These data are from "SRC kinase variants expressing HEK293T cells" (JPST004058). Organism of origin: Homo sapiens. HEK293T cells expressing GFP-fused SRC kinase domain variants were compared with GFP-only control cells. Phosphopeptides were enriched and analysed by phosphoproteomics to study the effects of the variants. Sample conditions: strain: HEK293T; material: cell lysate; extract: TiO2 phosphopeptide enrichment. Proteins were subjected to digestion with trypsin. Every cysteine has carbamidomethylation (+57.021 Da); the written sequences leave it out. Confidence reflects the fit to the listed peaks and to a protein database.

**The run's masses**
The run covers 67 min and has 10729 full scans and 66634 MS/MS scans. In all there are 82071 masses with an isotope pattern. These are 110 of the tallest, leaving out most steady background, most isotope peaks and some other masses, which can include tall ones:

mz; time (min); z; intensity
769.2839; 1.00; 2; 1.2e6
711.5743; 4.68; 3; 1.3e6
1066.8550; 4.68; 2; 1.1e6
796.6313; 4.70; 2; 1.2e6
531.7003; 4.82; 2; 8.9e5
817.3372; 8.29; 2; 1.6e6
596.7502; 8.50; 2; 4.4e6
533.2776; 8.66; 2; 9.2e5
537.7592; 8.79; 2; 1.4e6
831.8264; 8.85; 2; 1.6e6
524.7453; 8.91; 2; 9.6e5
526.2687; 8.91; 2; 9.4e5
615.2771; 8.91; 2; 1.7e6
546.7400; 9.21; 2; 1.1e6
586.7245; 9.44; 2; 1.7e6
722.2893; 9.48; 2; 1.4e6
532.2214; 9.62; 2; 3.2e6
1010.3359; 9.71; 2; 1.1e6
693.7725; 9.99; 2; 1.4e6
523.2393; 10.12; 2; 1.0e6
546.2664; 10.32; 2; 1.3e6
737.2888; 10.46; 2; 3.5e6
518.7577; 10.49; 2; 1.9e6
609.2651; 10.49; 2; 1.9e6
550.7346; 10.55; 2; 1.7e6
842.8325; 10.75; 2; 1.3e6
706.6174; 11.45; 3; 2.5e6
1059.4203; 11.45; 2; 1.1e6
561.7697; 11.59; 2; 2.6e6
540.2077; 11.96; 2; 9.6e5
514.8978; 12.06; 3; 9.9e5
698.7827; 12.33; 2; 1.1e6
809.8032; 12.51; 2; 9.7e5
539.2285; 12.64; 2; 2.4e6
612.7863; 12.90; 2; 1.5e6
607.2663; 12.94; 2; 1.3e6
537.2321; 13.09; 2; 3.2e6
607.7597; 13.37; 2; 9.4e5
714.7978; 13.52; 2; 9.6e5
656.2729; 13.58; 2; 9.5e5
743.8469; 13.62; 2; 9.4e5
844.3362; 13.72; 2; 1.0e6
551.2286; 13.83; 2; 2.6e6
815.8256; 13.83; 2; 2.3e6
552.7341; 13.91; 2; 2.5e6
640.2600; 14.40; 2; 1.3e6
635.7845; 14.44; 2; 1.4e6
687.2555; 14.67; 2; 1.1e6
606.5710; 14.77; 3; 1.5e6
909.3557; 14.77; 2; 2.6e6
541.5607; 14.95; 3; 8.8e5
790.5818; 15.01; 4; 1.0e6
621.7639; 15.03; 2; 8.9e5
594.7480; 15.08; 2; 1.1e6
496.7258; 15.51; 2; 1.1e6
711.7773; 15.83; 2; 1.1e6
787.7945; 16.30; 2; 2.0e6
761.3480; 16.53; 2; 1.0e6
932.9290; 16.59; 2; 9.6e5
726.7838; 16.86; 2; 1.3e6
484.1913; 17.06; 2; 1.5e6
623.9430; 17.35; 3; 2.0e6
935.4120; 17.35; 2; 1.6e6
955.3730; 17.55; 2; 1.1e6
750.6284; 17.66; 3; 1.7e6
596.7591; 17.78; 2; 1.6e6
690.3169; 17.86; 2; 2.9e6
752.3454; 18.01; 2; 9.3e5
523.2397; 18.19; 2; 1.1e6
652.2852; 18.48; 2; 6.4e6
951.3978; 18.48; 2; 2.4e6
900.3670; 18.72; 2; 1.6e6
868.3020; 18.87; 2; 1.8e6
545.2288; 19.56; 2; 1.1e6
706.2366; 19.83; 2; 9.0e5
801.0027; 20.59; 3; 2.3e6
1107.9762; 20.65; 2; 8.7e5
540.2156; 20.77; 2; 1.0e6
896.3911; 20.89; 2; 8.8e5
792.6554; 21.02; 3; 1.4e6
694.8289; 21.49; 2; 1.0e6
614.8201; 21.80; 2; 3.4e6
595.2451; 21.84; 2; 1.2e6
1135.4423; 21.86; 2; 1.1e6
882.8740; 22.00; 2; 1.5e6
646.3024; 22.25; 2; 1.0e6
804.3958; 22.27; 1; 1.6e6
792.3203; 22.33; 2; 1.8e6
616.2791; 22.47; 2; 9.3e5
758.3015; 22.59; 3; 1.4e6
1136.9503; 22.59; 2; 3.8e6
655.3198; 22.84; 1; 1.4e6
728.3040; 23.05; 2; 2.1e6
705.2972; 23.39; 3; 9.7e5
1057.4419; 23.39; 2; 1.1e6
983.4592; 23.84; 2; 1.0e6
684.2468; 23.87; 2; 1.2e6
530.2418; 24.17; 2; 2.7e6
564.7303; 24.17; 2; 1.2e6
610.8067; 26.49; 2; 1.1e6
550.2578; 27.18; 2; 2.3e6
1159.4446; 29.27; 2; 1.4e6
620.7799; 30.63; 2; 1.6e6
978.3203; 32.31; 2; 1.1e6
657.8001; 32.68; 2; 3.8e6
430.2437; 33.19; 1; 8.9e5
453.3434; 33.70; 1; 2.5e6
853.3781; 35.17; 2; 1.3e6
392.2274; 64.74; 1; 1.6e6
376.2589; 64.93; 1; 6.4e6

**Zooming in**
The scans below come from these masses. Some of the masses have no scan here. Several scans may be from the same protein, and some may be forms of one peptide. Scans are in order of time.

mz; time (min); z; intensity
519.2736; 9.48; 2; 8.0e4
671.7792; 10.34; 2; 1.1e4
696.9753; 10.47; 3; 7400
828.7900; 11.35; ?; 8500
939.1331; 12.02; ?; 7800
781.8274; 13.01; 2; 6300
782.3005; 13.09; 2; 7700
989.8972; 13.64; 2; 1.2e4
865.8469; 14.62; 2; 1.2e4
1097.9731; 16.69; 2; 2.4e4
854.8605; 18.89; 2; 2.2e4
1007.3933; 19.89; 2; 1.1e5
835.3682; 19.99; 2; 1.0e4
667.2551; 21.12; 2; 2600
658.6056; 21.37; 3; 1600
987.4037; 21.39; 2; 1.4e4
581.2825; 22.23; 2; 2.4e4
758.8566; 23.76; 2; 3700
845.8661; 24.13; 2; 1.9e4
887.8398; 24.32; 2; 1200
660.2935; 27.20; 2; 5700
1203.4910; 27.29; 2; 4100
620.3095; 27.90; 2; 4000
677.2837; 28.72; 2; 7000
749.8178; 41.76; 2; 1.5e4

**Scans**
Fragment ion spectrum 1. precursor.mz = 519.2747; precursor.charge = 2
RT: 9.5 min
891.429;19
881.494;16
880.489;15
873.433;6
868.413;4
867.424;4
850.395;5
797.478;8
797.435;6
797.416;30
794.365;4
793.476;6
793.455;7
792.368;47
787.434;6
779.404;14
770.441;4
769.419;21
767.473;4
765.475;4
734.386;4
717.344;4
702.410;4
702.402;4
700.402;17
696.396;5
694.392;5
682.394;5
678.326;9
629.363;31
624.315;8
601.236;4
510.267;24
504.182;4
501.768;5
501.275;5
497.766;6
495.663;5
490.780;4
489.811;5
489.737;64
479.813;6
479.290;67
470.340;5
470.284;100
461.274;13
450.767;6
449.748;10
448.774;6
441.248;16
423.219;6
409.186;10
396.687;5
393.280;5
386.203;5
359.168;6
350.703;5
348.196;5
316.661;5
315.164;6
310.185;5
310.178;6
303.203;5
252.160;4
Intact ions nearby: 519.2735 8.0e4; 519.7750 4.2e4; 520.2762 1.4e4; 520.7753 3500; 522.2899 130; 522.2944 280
Ions assigned: 461.274 [y4], 678.326 [b6], 792.368 [b7 +N], 891.429 [b8 +V], 501.275 [y5-NH3], 873.433 [b8-H2O], 510.267 [precursor-H2O 2+]
Top hit: FVLCGTNVK
Match confidence: less likely
From: Signal transducer and activator of transcription 4 (STAT4, Q14765), if the peptide is right

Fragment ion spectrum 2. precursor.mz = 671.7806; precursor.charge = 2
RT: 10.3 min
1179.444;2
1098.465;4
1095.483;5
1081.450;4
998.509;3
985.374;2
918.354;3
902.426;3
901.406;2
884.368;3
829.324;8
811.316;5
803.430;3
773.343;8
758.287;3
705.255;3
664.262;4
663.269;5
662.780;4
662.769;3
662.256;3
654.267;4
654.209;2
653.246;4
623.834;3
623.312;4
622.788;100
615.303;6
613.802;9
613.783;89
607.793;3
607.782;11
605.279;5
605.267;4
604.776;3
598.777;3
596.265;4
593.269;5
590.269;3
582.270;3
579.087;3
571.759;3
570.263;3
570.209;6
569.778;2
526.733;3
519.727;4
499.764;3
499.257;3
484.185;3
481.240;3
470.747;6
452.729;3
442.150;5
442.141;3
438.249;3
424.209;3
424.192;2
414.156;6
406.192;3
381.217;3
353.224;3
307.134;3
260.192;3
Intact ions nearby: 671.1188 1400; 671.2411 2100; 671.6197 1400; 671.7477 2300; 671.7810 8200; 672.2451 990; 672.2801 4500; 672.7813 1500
Ions assigned: 773.343 [y7], 901.406 [y8 +Q], 519.727 [y9 2+ +H], 1095.483 [y10 +G], 442.150 [b4], 570.209 [b5 +Q], 758.287 [b7 +TS], 829.324 [b8 +A], 803.430 [y8-H3PO4], 884.368 [y8-NH3], 470.747 [y9-H3PO4 2+], 499.257 [y10-H3PO4 2+], 653.246 [b6-H2O], 811.316 [b8-H2O], 985.374 [b10-H3PO4], 1098.465 [b11-H3PO4], 414.156 [a4], 622.788 [precursor-H3PO4 2+], 662.769 [precursor-H2O 2+], 663.269 [precursor-NH3 2+], 424.192 [internal GHQT]
Top hit: SCGHQTSASS(ph)LK
Match confidence: about even
Runners-up: SCGHQTSAS(ph)SLK [about even]
Localization is not certain.
From: Ras-related GTP-binding protein C (RRAGC, Q9HB90)

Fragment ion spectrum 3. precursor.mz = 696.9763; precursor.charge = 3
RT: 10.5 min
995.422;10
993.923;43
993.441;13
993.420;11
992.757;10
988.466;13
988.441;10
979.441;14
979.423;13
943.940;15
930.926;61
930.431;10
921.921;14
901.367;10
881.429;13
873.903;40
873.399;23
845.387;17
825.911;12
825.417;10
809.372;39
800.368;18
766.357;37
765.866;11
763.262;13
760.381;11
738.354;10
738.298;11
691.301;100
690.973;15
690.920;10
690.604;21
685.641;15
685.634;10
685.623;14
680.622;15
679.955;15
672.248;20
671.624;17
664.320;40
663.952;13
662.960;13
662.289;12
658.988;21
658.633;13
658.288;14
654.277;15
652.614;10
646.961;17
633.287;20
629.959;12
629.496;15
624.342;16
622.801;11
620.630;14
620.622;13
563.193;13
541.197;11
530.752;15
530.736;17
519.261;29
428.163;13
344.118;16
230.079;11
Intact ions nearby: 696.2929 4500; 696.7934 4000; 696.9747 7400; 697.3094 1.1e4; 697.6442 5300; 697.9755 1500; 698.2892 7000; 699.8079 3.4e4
Ions assigned: 622.801 [y10 2+], 765.866 [y13 2+ +GQT], 809.372 [y14 2+ +S], 873.399 [y16 2+ +GA], 930.431 [y17 2+ +N], 620.622 [y17 3+], 230.079 [b2 +ND], 344.118 [b3 +N], 624.342 [y11-H3PO4 2+], 760.381 [y14-H3PO4 2+], 800.368 [y14-H2O 2+], 881.429 [y17-H3PO4 2+], 921.921 [y17-NH3 2+], 979.423 [y18-NH3 2+], 541.197 [b6-H2O], 664.320 [precursor-H3PO4 3+], 690.973 [precursor-H2O 3+], 691.301 [precursor-NH3 3+], 873.903 [y16 2+ isotope]
Top hit: NDNGASGQTSESIKKS(ph)EEK
Match confidence: about even
Runners-up: NDNGASGQTSES(ph)IKKSEEK [less likely]; NDNGASGQTS(ph)ESIKKSEEK [less likely]
Localization is not certain.
From: SAFB-like transcription modulator (SLTM, Q9NWH9)

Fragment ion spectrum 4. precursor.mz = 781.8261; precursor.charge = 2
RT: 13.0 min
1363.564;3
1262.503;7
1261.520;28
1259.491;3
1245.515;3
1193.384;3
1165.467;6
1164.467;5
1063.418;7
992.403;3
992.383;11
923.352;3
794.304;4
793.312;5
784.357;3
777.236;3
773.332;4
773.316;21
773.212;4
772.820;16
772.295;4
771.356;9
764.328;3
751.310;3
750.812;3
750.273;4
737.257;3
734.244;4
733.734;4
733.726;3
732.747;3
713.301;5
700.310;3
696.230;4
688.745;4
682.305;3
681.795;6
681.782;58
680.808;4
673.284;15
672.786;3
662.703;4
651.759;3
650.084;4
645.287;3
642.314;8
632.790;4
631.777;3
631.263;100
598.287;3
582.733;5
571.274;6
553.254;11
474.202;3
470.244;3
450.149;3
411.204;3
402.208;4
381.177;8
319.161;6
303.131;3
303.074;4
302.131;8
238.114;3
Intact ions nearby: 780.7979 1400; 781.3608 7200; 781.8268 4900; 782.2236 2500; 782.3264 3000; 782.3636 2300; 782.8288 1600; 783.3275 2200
Ions assigned: 319.161 [y3 +GDK], 992.383 [y9], 1063.418 [y10 +A], 1164.467 [y11 +T], 582.733 [y11 2+], 1261.520 [y12 +P], 631.263 [y12 2+], 681.782 [y13 2+ +T], 302.131 [b3 +AET], 571.274 [b6 +PTA], 642.314 [b7 +A], 771.356 [b8 +E], 672.786 [y13-H2O 2+], 673.284 [y13-NH3 2+], 381.177 [b4-H2O], 553.254 [b6-H2O], 772.820 [precursor-H2O 2+], 773.316 [precursor-NH3 2+], 1165.467 [y11 isotope]
Top hit: AETPTAAEDDNEGDK
Match confidence: almost certain
From: Eukaryotic translation initiation factor 5B (EIF5B, O60841)

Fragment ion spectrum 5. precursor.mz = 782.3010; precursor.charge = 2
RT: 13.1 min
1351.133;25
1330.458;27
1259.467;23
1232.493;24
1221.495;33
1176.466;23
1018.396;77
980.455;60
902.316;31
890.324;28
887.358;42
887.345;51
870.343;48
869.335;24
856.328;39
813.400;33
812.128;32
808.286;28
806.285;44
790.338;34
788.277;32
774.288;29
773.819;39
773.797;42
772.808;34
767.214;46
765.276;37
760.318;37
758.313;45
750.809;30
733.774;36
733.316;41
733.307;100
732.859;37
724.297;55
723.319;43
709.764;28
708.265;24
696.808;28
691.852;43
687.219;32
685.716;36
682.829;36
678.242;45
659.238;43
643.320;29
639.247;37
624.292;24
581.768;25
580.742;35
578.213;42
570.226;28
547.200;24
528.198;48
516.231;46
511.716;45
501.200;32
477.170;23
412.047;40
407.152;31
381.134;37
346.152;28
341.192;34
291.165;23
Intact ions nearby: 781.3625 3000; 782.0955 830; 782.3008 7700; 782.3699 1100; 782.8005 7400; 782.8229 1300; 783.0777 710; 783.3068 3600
Ions assigned: 291.165 [y3 +GSK], 758.313 [y7], 887.345 [y8 +E], 1018.396 [y9 +M], 806.285 [b7], 1330.458 [b12], 639.247 [y6-H2O], 869.335 [y8-H2O], 1259.467 [y11-NH3], 528.198 [b5-H2O], 659.238 [b6-H2O], 788.277 [b7-H2O], 1232.493 [b12-H3PO4], 733.307 [precursor-H3PO4 2+], 773.797 [precursor-NH3 2+]
Top hit: AESEEMETS(ph)QAGSK
Match confidence: about even
Runners-up: AESEEMETSQAGS(ph)K [less likely]
Localization is not certain.
From: Heat shock 70 kDa protein 4 (HSPA4, P34932)

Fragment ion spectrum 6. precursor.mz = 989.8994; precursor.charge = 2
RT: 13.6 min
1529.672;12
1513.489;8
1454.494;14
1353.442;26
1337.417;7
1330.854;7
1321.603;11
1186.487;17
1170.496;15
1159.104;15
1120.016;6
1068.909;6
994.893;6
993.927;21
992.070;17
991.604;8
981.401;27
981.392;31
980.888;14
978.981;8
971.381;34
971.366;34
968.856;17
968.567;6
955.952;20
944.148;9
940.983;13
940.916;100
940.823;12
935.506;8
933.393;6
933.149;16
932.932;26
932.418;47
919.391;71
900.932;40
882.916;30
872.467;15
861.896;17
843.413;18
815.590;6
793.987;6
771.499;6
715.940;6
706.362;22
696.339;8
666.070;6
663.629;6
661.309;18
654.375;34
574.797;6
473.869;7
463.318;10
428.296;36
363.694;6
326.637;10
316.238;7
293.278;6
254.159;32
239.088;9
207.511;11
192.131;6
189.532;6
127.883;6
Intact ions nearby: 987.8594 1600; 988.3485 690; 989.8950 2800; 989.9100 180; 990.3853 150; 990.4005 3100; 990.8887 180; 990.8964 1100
Ions assigned: nothing assigned
Top hit: unassigned

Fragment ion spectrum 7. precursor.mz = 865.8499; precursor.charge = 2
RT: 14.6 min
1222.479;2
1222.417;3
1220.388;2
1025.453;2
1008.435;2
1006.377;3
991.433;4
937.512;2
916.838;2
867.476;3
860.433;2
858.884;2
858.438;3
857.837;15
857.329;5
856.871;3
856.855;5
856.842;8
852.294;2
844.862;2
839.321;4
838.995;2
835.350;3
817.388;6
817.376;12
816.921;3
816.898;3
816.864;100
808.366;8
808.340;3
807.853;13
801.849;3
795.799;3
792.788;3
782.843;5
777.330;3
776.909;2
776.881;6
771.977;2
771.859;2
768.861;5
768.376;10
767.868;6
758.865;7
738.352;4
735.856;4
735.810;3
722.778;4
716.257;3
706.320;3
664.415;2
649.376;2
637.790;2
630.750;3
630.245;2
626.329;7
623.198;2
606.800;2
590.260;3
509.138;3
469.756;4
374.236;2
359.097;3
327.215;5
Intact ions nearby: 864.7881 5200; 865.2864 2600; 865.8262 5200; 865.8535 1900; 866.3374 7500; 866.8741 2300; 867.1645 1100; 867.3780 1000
Ions assigned: 374.236 [y3 +LNK], 327.215 [b3 +RGL], 1220.388 [b10], 792.788 [b13 2+ +HLN], 1025.453 [y9-H3PO4], 630.245 [b11-H3PO4 2+], 816.864 [precursor-H3PO4 2+], 856.842 [precursor-H2O 2+], 857.329 [precursor-NH3 2+], 630.750 [b11-H3PO4 2+ isotope]
Top hit: RGLNS(ph)QS(ph)SDDHLNK
Match confidence: about even
Runners-up: RGLNS(ph)QSS(ph)DDHLNK [about even]; RGLNSQS(ph)S(ph)DDHLNK [less likely]
Localization is not certain.
From: Nuclear envelope pore membrane protein POM 121 (POM121, Q96HA1) (or a close relative)

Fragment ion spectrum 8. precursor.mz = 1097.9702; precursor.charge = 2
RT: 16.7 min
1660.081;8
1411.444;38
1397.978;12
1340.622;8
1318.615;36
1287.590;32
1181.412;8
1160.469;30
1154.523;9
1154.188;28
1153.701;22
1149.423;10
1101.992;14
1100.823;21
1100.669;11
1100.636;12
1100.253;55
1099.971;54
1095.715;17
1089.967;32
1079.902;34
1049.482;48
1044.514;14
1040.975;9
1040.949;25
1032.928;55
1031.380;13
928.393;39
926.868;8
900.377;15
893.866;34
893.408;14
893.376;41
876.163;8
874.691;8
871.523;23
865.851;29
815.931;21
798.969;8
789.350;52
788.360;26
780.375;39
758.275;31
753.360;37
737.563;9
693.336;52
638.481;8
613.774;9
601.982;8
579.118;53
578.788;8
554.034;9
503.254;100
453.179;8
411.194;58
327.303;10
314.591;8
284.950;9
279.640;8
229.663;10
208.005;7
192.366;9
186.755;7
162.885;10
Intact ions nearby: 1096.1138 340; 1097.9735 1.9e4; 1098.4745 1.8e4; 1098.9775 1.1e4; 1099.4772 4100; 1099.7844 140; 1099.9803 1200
Ions assigned: 503.254 [y5], 1160.469 [y12], 928.393 [y21 2+], 1040.949 [y24 2+ +PGA], 411.194 [b6], 693.336 [b10], 780.375 [b11 +S]
Top hit: GGPGAAPGGASPASSSSAASS(ph)PSSGR
Match confidence: more likely than not
Runners-up: GGPGAAPGGASPASSSSAAS(ph)SPSSGR [less likely]
Localization is not certain.
From: Krueppel-like factor 16 (KLF16, Q9BXK1), if the peptide is right

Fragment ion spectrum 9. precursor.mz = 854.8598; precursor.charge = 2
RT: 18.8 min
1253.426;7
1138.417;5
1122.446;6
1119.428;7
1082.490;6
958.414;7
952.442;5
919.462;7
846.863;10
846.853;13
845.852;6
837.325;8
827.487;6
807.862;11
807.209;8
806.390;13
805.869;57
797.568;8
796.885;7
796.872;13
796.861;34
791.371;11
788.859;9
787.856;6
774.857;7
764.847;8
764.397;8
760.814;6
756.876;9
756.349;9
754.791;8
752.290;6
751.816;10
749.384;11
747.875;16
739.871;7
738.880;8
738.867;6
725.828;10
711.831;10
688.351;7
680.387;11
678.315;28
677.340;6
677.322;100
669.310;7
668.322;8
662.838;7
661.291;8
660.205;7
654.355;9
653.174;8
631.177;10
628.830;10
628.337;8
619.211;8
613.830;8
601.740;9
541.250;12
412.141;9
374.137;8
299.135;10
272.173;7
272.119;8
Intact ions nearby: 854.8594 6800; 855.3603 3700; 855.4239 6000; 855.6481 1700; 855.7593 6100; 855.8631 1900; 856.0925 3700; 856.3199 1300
Ions assigned: 680.387 [y6], 677.322 [y12 2+], 760.814 [y13 2+ +S(ph)], 1253.426 [b11], 628.337 [y12-H3PO4 2+], 668.322 [y12-H2O 2+], 711.831 [y13-H3PO4 2+], 751.816 [y13-H2O 2+], 619.211 [b6-H3PO4], 805.869 [precursor-H3PO4 2+], 845.852 [precursor-H2O 2+]
Top hit: TSS(ph)PPS(ph)SPQHSPALR
Match confidence: about even
Runners-up: TSS(ph)PPSS(ph)PQHSPALR [less likely]; TSS(ph)PPSSPQHS(ph)PALR [less likely]
Localization is not certain.
From: PR domain zinc finger protein 2 (PRDM2, Q13029)

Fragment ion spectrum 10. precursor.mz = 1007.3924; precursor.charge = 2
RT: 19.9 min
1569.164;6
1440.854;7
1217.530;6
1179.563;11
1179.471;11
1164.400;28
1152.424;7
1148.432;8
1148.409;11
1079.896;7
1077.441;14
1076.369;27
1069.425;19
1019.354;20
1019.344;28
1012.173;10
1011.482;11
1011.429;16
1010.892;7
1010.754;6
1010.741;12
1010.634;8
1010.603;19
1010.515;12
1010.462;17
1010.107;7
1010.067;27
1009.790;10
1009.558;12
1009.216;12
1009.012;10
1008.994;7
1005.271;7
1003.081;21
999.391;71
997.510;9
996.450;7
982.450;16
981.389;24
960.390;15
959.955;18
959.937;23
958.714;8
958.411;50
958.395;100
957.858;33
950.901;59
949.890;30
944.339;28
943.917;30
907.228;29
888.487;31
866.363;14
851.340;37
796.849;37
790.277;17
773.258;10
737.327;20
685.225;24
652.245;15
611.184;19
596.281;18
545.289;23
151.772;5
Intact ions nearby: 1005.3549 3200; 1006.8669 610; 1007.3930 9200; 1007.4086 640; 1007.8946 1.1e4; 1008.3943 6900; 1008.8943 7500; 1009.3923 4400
Ions assigned: 737.327 [y6], 866.363 [y7 +E], 981.389 [y8 +D], 1148.409 [b10], 1179.471 [b11-H3PO4], 958.395 [precursor-H3PO4 2+]
Top hit: KSSADTEFS(ph)DECTTAER
Match confidence: less likely
Runners-up: KS(ph)SADTEFSDECTTAER [less likely]; KSS(ph)ADTEFSDECTTAER [less likely]; KSSADT(ph)EFSDECTTAER [less likely]
Localization is not certain.
From: 3'-5' RNA helicase YTHDC2 (YTHDC2, Q9H6S0), if the peptide is right

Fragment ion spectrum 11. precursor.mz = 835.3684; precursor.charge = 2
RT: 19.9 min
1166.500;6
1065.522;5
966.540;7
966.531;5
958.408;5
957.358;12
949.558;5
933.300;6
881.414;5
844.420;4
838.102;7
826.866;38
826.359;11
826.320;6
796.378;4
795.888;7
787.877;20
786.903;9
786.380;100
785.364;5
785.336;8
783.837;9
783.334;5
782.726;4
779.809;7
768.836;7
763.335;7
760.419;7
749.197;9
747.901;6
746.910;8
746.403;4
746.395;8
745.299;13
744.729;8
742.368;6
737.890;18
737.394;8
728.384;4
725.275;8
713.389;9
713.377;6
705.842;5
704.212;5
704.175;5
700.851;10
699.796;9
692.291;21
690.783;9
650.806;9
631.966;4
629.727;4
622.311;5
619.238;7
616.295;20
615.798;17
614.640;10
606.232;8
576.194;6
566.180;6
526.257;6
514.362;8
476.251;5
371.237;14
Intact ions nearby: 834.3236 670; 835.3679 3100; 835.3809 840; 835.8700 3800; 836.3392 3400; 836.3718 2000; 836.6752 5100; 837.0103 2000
Ions assigned: 371.237 [y3 +PVR], 713.377 [y6 +PNM], 966.531 [y8 +PR], 615.798 [y10 2+ +PS(ph)], 763.335 [y12 2+ +KS(ph)], 704.212 [b6], 957.358 [b8 +PR], 690.783 [y11-NH3 2+], 606.232 [b6-H3PO4], 786.380 [precursor-H3PO4 2+], 826.359 [precursor-H2O 2+], 826.866 [precursor-NH3 2+], 616.295 [y10 2+ isotope]
Top hit: GSKS(ph)PS(ph)PRPNMPVR
Match confidence: more likely than not
Runners-up: GS(ph)KSPS(ph)PRPNMPVR [less likely]
Localization is not certain.
From: 3'-5' RNA helicase YTHDC2 (YTHDC2, Q9H6S0)

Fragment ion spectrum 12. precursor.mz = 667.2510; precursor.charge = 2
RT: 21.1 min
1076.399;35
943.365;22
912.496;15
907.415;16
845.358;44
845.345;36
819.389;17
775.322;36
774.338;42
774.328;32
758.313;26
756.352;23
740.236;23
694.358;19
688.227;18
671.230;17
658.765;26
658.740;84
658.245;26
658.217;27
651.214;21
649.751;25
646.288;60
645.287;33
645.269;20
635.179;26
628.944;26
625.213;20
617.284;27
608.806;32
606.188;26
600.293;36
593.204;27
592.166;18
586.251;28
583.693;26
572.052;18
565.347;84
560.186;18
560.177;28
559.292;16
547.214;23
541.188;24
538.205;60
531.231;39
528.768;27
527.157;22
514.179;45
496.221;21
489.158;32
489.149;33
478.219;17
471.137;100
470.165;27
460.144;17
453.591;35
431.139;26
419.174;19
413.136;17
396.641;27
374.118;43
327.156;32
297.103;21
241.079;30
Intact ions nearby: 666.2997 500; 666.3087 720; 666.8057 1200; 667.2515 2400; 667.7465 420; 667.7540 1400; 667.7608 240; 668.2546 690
Ions assigned: 531.231 [y3 +Y(ph)RL], 645.269 [y4 +N], 774.328 [y5 +E], 845.358 [y6 +A], 538.205 [y8 2+ +DD], 374.118 [b3 +EED], 489.149 [b4 +D], 560.186 [b5 +A], 943.365 [y7-NH3], 241.079 [b2-H2O], 471.137 [b4-H2O], 658.245 [precursor-H2O 2+], 658.740 [precursor-NH3 2+], 431.139 [internal EDDA], 514.179 [internal NY(ph)R]
Top hit: EEDDAENY(ph)RL
Match confidence: almost certain
From: Dimethyladenosine transferase 1, mitochondrial (TFB1M, Q8WVM0)

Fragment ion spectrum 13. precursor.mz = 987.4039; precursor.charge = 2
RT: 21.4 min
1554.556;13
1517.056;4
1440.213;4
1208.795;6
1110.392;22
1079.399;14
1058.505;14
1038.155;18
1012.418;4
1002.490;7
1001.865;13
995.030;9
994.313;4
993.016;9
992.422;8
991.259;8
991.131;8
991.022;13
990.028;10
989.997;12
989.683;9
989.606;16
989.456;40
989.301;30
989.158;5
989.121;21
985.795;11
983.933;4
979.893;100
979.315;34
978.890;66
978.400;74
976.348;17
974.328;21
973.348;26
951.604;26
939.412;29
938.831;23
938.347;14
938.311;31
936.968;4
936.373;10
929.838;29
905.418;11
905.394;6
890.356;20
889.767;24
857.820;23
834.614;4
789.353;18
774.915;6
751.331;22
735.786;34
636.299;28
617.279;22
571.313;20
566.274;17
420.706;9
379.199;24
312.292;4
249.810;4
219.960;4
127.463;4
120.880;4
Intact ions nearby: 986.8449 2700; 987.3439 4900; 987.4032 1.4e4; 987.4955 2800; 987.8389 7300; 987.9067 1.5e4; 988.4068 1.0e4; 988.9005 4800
Ions assigned: 379.199 [y3 +MTK], 636.299 [y6 +AAD], 751.331 [y7 +D], 973.348 [b7], 1110.392 [b8 +H], 735.786 [y12-NH3 2+], 857.820 [y14-NH3 2+], 978.400 [precursor-H2O 2+], 978.890 [precursor-NH3 2+]
Top hit: NKEDQY(ph)DHLDAADMTK
Match confidence: highly likely
From: Heat shock 70 kDa protein 4 (HSPA4, P34932)

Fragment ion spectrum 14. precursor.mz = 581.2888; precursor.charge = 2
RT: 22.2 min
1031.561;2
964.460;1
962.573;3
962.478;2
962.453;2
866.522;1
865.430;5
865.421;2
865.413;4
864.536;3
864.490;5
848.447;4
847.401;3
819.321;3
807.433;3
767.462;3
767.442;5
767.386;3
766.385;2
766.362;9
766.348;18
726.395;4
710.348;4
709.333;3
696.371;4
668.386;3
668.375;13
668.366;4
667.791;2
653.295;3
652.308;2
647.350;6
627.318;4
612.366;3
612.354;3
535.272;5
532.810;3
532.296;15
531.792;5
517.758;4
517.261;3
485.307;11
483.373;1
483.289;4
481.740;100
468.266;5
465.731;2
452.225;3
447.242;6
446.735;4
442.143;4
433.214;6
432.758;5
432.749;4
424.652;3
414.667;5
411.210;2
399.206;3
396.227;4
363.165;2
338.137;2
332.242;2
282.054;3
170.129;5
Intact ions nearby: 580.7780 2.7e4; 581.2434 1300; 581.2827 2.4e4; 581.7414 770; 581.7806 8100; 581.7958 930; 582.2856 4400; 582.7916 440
Ions assigned: 485.307 [y5], 652.308 [y6 +S(ph)], 709.333 [y7 +G], 766.348 [y8 +G], 865.421 [y9 +V], 433.214 [y9 2+], 962.478 [y10 +P], 481.740 [y10 2+], 517.261 [y11 2+ +A], 396.227 [b5], 668.375 [y8-H3PO4], 767.442 [y9-H3PO4], 847.401 [y9-H2O], 864.490 [y10-H3PO4], 432.749 [y10-H3PO4 2+], 468.266 [y11-H3PO4 2+], 532.296 [precursor-H3PO4 2+]
Top hit: AGAPVGGS(ph)PGLAK
Match confidence: almost certain
From: Helicase SRCAP (SRCAP, Q6ZRS2)

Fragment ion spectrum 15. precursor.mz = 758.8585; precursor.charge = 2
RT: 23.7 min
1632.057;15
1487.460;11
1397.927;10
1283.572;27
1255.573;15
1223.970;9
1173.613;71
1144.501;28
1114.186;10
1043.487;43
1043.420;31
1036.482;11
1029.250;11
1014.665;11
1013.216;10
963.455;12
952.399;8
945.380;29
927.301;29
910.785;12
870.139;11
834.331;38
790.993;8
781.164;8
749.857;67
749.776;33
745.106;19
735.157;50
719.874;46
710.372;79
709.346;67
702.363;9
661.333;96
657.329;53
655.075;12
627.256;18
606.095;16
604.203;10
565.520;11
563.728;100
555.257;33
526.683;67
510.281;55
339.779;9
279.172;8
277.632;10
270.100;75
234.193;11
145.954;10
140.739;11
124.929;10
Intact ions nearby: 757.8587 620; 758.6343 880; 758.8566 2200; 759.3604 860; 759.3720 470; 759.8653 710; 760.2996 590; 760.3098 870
Ions assigned: nothing assigned
Top hit: unidentified

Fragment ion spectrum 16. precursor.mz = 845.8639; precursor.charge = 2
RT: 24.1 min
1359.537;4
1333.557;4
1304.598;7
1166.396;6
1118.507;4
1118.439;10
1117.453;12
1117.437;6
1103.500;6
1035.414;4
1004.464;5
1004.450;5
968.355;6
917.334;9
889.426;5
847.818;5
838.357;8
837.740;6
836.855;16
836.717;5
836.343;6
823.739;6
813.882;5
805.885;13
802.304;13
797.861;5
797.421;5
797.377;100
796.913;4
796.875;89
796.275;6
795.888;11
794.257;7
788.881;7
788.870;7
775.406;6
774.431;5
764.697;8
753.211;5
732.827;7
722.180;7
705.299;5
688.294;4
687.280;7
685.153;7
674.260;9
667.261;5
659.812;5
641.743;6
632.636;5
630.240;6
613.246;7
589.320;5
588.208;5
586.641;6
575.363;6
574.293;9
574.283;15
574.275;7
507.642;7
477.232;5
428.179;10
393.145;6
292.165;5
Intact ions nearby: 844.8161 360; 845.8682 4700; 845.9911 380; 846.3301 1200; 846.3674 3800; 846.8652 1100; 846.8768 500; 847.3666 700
Ions assigned: 477.232 [y5], 574.283 [y6 +P], 889.426 [y9 +DSL], 1004.450 [y10 +D], 588.208 [b4], 687.280 [b5 +V], 802.304 [b6 +D], 917.334 [b7 +D], 1117.437 [b9 +SL], 796.875 [precursor-H3PO4 2+], 836.855 [precursor-H2O 2+], 428.179 [internal PSGGE], 797.377 [precursor-H3PO4 2+ isotope]
Top hit: KY(ph)SEVDDSLPSGGEK
Match confidence: more likely than not
Runners-up: KYS(ph)EVDDSLPSGGEK [less likely]
Localization is not certain.
From: CTD small phosphatase-like protein 2 (CTDSPL2, Q05D32)

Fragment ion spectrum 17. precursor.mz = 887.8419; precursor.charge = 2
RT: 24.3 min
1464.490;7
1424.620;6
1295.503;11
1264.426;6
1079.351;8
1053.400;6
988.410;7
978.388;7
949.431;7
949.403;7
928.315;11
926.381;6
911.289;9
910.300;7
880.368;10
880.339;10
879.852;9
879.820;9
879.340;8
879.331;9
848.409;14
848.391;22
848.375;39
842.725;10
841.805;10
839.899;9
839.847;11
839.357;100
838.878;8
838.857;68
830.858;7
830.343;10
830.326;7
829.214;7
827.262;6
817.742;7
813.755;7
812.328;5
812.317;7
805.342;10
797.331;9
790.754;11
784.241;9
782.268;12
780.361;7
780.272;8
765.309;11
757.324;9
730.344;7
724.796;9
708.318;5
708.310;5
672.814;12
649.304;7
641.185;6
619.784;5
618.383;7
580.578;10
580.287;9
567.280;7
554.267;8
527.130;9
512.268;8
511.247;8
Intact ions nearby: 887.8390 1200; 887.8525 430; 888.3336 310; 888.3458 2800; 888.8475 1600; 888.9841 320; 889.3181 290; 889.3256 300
Ions assigned: 567.280 [y5], 797.331 [y7 +DD], 926.381 [y8 +E], 1264.426 [y11 +S(ph)GN], 511.247 [b5], 1295.503 [y12-H3PO4], 880.368 [b9-H3PO4], 1464.490 [b14-NH3], 838.857 [precursor-H3PO4 2+], 879.331 [precursor-NH3 2+], 839.357 [precursor-H3PO4 2+ isotope]
Top hit: GPNIES(ph)GNEDDDASFK
Match confidence: more likely than not
From: Eukaryotic translation initiation factor 5B (EIF5B, O60841), if the peptide is right

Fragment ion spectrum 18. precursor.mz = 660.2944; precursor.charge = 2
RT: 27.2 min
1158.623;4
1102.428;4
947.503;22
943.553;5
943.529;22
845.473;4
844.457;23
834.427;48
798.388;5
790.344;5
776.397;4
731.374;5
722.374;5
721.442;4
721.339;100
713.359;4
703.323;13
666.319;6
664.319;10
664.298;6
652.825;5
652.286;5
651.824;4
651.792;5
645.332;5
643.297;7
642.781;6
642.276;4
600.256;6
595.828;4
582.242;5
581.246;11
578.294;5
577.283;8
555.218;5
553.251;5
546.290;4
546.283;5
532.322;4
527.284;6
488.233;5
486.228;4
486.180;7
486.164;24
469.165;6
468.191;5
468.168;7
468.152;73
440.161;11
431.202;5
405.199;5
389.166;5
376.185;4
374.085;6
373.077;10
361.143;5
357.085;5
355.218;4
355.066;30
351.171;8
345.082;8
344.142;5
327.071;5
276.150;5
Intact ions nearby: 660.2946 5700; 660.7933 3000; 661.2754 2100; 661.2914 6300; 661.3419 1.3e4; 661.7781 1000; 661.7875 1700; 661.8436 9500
Ions assigned: 276.150 [y2 +EK], 405.199 [y3 +E], 577.283 [y5 +TA], 664.319 [y6 +S], 721.339 [y7 +G], 834.427 [y8 +L], 947.503 [y9 +L], 373.077 [b2 +EY(ph)], 486.164 [b3 +L], 703.323 [y7-H2O], 355.066 [b2-H2O], 468.152 [b3-H2O], 581.246 [b4-H2O], 345.082 [a2], 651.792 [precursor-NH3 2+], 389.166 [internal STAE]
Top hit: EY(ph)LLGSTAEEK
Match confidence: almost certain
From: Eukaryotic translation elongation factor 1 epsilon-1 (EEF1E1, O43324)

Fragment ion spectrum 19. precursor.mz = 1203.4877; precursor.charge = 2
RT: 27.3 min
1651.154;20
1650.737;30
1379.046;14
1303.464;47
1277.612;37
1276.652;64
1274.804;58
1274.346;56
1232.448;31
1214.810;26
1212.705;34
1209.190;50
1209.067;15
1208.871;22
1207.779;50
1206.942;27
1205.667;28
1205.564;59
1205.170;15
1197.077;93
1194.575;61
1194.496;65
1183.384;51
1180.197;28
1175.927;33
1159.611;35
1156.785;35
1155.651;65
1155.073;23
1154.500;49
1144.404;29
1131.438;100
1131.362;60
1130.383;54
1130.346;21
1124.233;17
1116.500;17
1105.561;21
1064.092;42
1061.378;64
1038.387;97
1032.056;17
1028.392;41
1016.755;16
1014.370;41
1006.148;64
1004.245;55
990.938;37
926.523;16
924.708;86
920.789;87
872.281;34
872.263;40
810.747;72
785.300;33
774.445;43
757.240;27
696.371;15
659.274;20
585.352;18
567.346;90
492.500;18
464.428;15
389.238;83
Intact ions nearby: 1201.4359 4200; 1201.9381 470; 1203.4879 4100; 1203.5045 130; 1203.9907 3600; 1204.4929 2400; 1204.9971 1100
Ions assigned: 389.238 [y3 +LEK], 585.352 [y5 +PV], 757.240 [b7], 872.263 [b8 +D], 1130.346 [b10 +EE], 567.346 [y5-H2O], 1154.500 [precursor-H3PO4 2+], 1194.496 [precursor-H2O 2+]
Top hit: S(ph)SSNDSVDEETAESDTSPVLEK
Match confidence: about even
Runners-up: SSSNDS(ph)VDEETAESDTSPVLEK [less likely]
Localization is not certain.
From: Protein SCAF11 (SCAF11, Q99590), if the peptide is right

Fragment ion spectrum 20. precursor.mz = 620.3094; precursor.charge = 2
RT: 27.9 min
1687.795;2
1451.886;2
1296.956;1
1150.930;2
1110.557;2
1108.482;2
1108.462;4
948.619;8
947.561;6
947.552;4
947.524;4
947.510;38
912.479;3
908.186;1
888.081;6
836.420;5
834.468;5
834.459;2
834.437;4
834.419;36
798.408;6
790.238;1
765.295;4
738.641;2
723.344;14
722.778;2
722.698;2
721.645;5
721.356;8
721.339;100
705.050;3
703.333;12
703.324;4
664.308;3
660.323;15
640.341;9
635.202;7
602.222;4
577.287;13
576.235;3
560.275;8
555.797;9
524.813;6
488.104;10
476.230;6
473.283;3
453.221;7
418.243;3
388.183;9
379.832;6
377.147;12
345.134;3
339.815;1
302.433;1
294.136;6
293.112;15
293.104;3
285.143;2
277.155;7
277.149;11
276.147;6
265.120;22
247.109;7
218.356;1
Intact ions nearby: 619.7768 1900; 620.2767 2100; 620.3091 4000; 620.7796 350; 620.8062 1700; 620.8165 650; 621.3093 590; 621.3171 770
Relative to scan 18, the neutral mass is about 79.97 Da lighter. Shared peaks include that scan's y5, y6, y7, y8 and y9. Moved by the same mass: that scan's b2 to 293.112.
Ions assigned: 476.230 [y4], 577.287 [y5 +T], 664.308 [y6 +S], 721.339 [y7 +G], 834.419 [y8 +L], 947.510 [y9 +L], 1110.557 [y10 +Y], 555.797 [y10 2+], 293.112 [b2 +EY], 703.324 [y7-H2O], 388.183 [b3-H2O], 265.120 [a2], 277.155 [internal YL]
Top hit: EYLLGSTAEEK
Match confidence: almost certain
From: Eukaryotic translation elongation factor 1 epsilon-1 (EEF1E1, O43324)

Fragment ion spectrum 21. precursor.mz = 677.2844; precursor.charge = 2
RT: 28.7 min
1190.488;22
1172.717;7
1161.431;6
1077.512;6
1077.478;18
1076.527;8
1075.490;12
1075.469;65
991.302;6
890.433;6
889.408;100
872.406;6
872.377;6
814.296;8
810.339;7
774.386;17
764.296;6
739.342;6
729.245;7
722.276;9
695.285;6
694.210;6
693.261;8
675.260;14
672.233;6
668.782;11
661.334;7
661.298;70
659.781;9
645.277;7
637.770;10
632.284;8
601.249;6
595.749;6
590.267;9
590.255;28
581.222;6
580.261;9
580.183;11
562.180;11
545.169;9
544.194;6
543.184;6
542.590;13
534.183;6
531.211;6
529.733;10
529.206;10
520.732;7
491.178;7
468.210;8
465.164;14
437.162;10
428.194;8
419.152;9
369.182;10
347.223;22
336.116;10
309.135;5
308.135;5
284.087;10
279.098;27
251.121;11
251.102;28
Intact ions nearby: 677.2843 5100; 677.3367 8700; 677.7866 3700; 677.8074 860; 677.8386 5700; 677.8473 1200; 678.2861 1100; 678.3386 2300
Ions assigned: 347.223 [y3 +TVK], 590.255 [y4 +Y(ph)], 661.298 [y5 +A], 774.386 [y6 +L], 889.408 [y7 +D], 1075.469 [y9 +GE], 1190.488 [y10 +D], 595.749 [y10 2+], 279.098 [b2 +YD], 336.116 [b3 +G], 465.164 [b4 +E], 580.183 [b5 +D], 693.261 [b6 +L], 764.296 [b7 +A], 872.377 [y7-NH3], 529.733 [y9-NH3 2+], 562.180 [b5-H2O], 675.260 [b6-H2O], 251.102 [a2], 437.162 [a4], 668.782 [precursor-NH3 2+], 529.206 [internal LAY(ph)T], 543.184 [internal DLAY(ph)]
Top hit: YDGEDLAY(ph)TVK
Match confidence: almost certain
From: Fibronectin type-III domain-containing protein 3A (FNDC3A, Q9Y2H6)

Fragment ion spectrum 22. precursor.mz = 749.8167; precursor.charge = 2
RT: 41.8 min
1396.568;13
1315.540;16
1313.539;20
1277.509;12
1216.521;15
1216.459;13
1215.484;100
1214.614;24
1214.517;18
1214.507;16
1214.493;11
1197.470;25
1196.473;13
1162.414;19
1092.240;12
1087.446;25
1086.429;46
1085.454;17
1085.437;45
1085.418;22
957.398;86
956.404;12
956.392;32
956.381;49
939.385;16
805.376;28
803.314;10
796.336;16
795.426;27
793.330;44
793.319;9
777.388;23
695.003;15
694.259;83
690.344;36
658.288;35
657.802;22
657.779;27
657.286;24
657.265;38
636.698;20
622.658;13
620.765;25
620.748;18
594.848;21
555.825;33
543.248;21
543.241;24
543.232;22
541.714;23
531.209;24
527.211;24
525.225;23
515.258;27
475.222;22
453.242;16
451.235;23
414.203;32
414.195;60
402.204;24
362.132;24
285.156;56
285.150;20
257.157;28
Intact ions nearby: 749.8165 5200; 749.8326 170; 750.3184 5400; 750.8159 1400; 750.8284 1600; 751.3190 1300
Ions assigned: 451.235 [y3 +EFR], 694.259 [y4 +Y(ph)], 793.330 [y5 +V], 956.392 [y6 +Y], 1085.437 [y7 +E], 1214.493 [y8 +E], 1313.539 [y9 +V], 657.286 [y9 2+], 285.156 [b3 +NAV], 414.195 [b4 +E], 543.241 [b5 +E], 805.376 [b7 +YV], 1196.473 [y8-H2O], 1197.470 [y8-NH3], 525.225 [b5-H2O], 257.157 [a3]
Top hit: NAVEEYVY(ph)EFR
Match confidence: almost certain
From: Heat shock protein 105 kDa (HSPH1, Q92598)

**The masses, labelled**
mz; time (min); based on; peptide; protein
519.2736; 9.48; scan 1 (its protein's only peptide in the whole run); FVLCGTNVK (only a guess); STAT4, if the peptide is right (rests on one peptide)
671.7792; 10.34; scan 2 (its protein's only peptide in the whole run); SCGHQTSASS(ph)LK (site uncertain); RRAGC (rests on one peptide)
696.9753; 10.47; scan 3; NDNGASGQTSESIKKS(ph)EEK (site uncertain); SLTM
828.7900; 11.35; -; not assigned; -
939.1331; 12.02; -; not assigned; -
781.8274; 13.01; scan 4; AETPTAAEDDNEGDK; EIF5B
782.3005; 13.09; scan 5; AESEEMETS(ph)QAGSK (site uncertain); HSPA4
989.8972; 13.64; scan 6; not assigned; -
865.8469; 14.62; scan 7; RGLNS(ph)QS(ph)SDDHLNK (site uncertain); POM121 (or a close relative)
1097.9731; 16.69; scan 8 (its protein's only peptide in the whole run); GGPGAAPGGASPASSSSAASS(ph)PSSGR (uncertain); KLF16, if the peptide is right (rests on one peptide)
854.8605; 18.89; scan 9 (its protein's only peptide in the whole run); TSS(ph)PPS(ph)SPQHSPALR (site uncertain); PRDM2 (rests on one peptide)
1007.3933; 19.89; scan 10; KSSADTEFS(ph)DECTTAER (only a guess); YTHDC2, if the peptide is right
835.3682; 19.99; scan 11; GSKS(ph)PS(ph)PRPNMPVR (site uncertain); YTHDC2
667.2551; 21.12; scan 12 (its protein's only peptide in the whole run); EEDDAENY(ph)RL; TFB1M (rests on one peptide)
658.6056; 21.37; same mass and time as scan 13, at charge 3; NKEDQY(ph)DHLDAADMTK; HSPA4
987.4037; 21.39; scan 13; NKEDQY(ph)DHLDAADMTK; HSPA4
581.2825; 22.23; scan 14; AGAPVGGS(ph)PGLAK; SRCAP
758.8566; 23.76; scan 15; not assigned; -
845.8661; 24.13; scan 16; KY(ph)SEVDDSLPSGGEK (site uncertain); CTDSPL2
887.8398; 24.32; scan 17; GPNIES(ph)GNEDDDASFK (uncertain); EIF5B, if the peptide is right
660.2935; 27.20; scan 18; EY(ph)LLGSTAEEK; EEF1E1
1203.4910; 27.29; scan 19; S(ph)SSNDSVDEETAESDTSPVLEK (only a guess); SCAF11, if the peptide is right
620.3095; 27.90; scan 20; EYLLGSTAEEK; EEF1E1
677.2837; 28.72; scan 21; YDGEDLAY(ph)TVK; FNDC3A
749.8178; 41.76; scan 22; NAVEEYVY(ph)EFR; HSPH1

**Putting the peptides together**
- Scans 5 and 13: 2 peptides of Heat shock 70 kDa protein 4 (HSPA4, P34932). These scans cover residues 544-557 and 718-733 of its 840 residues.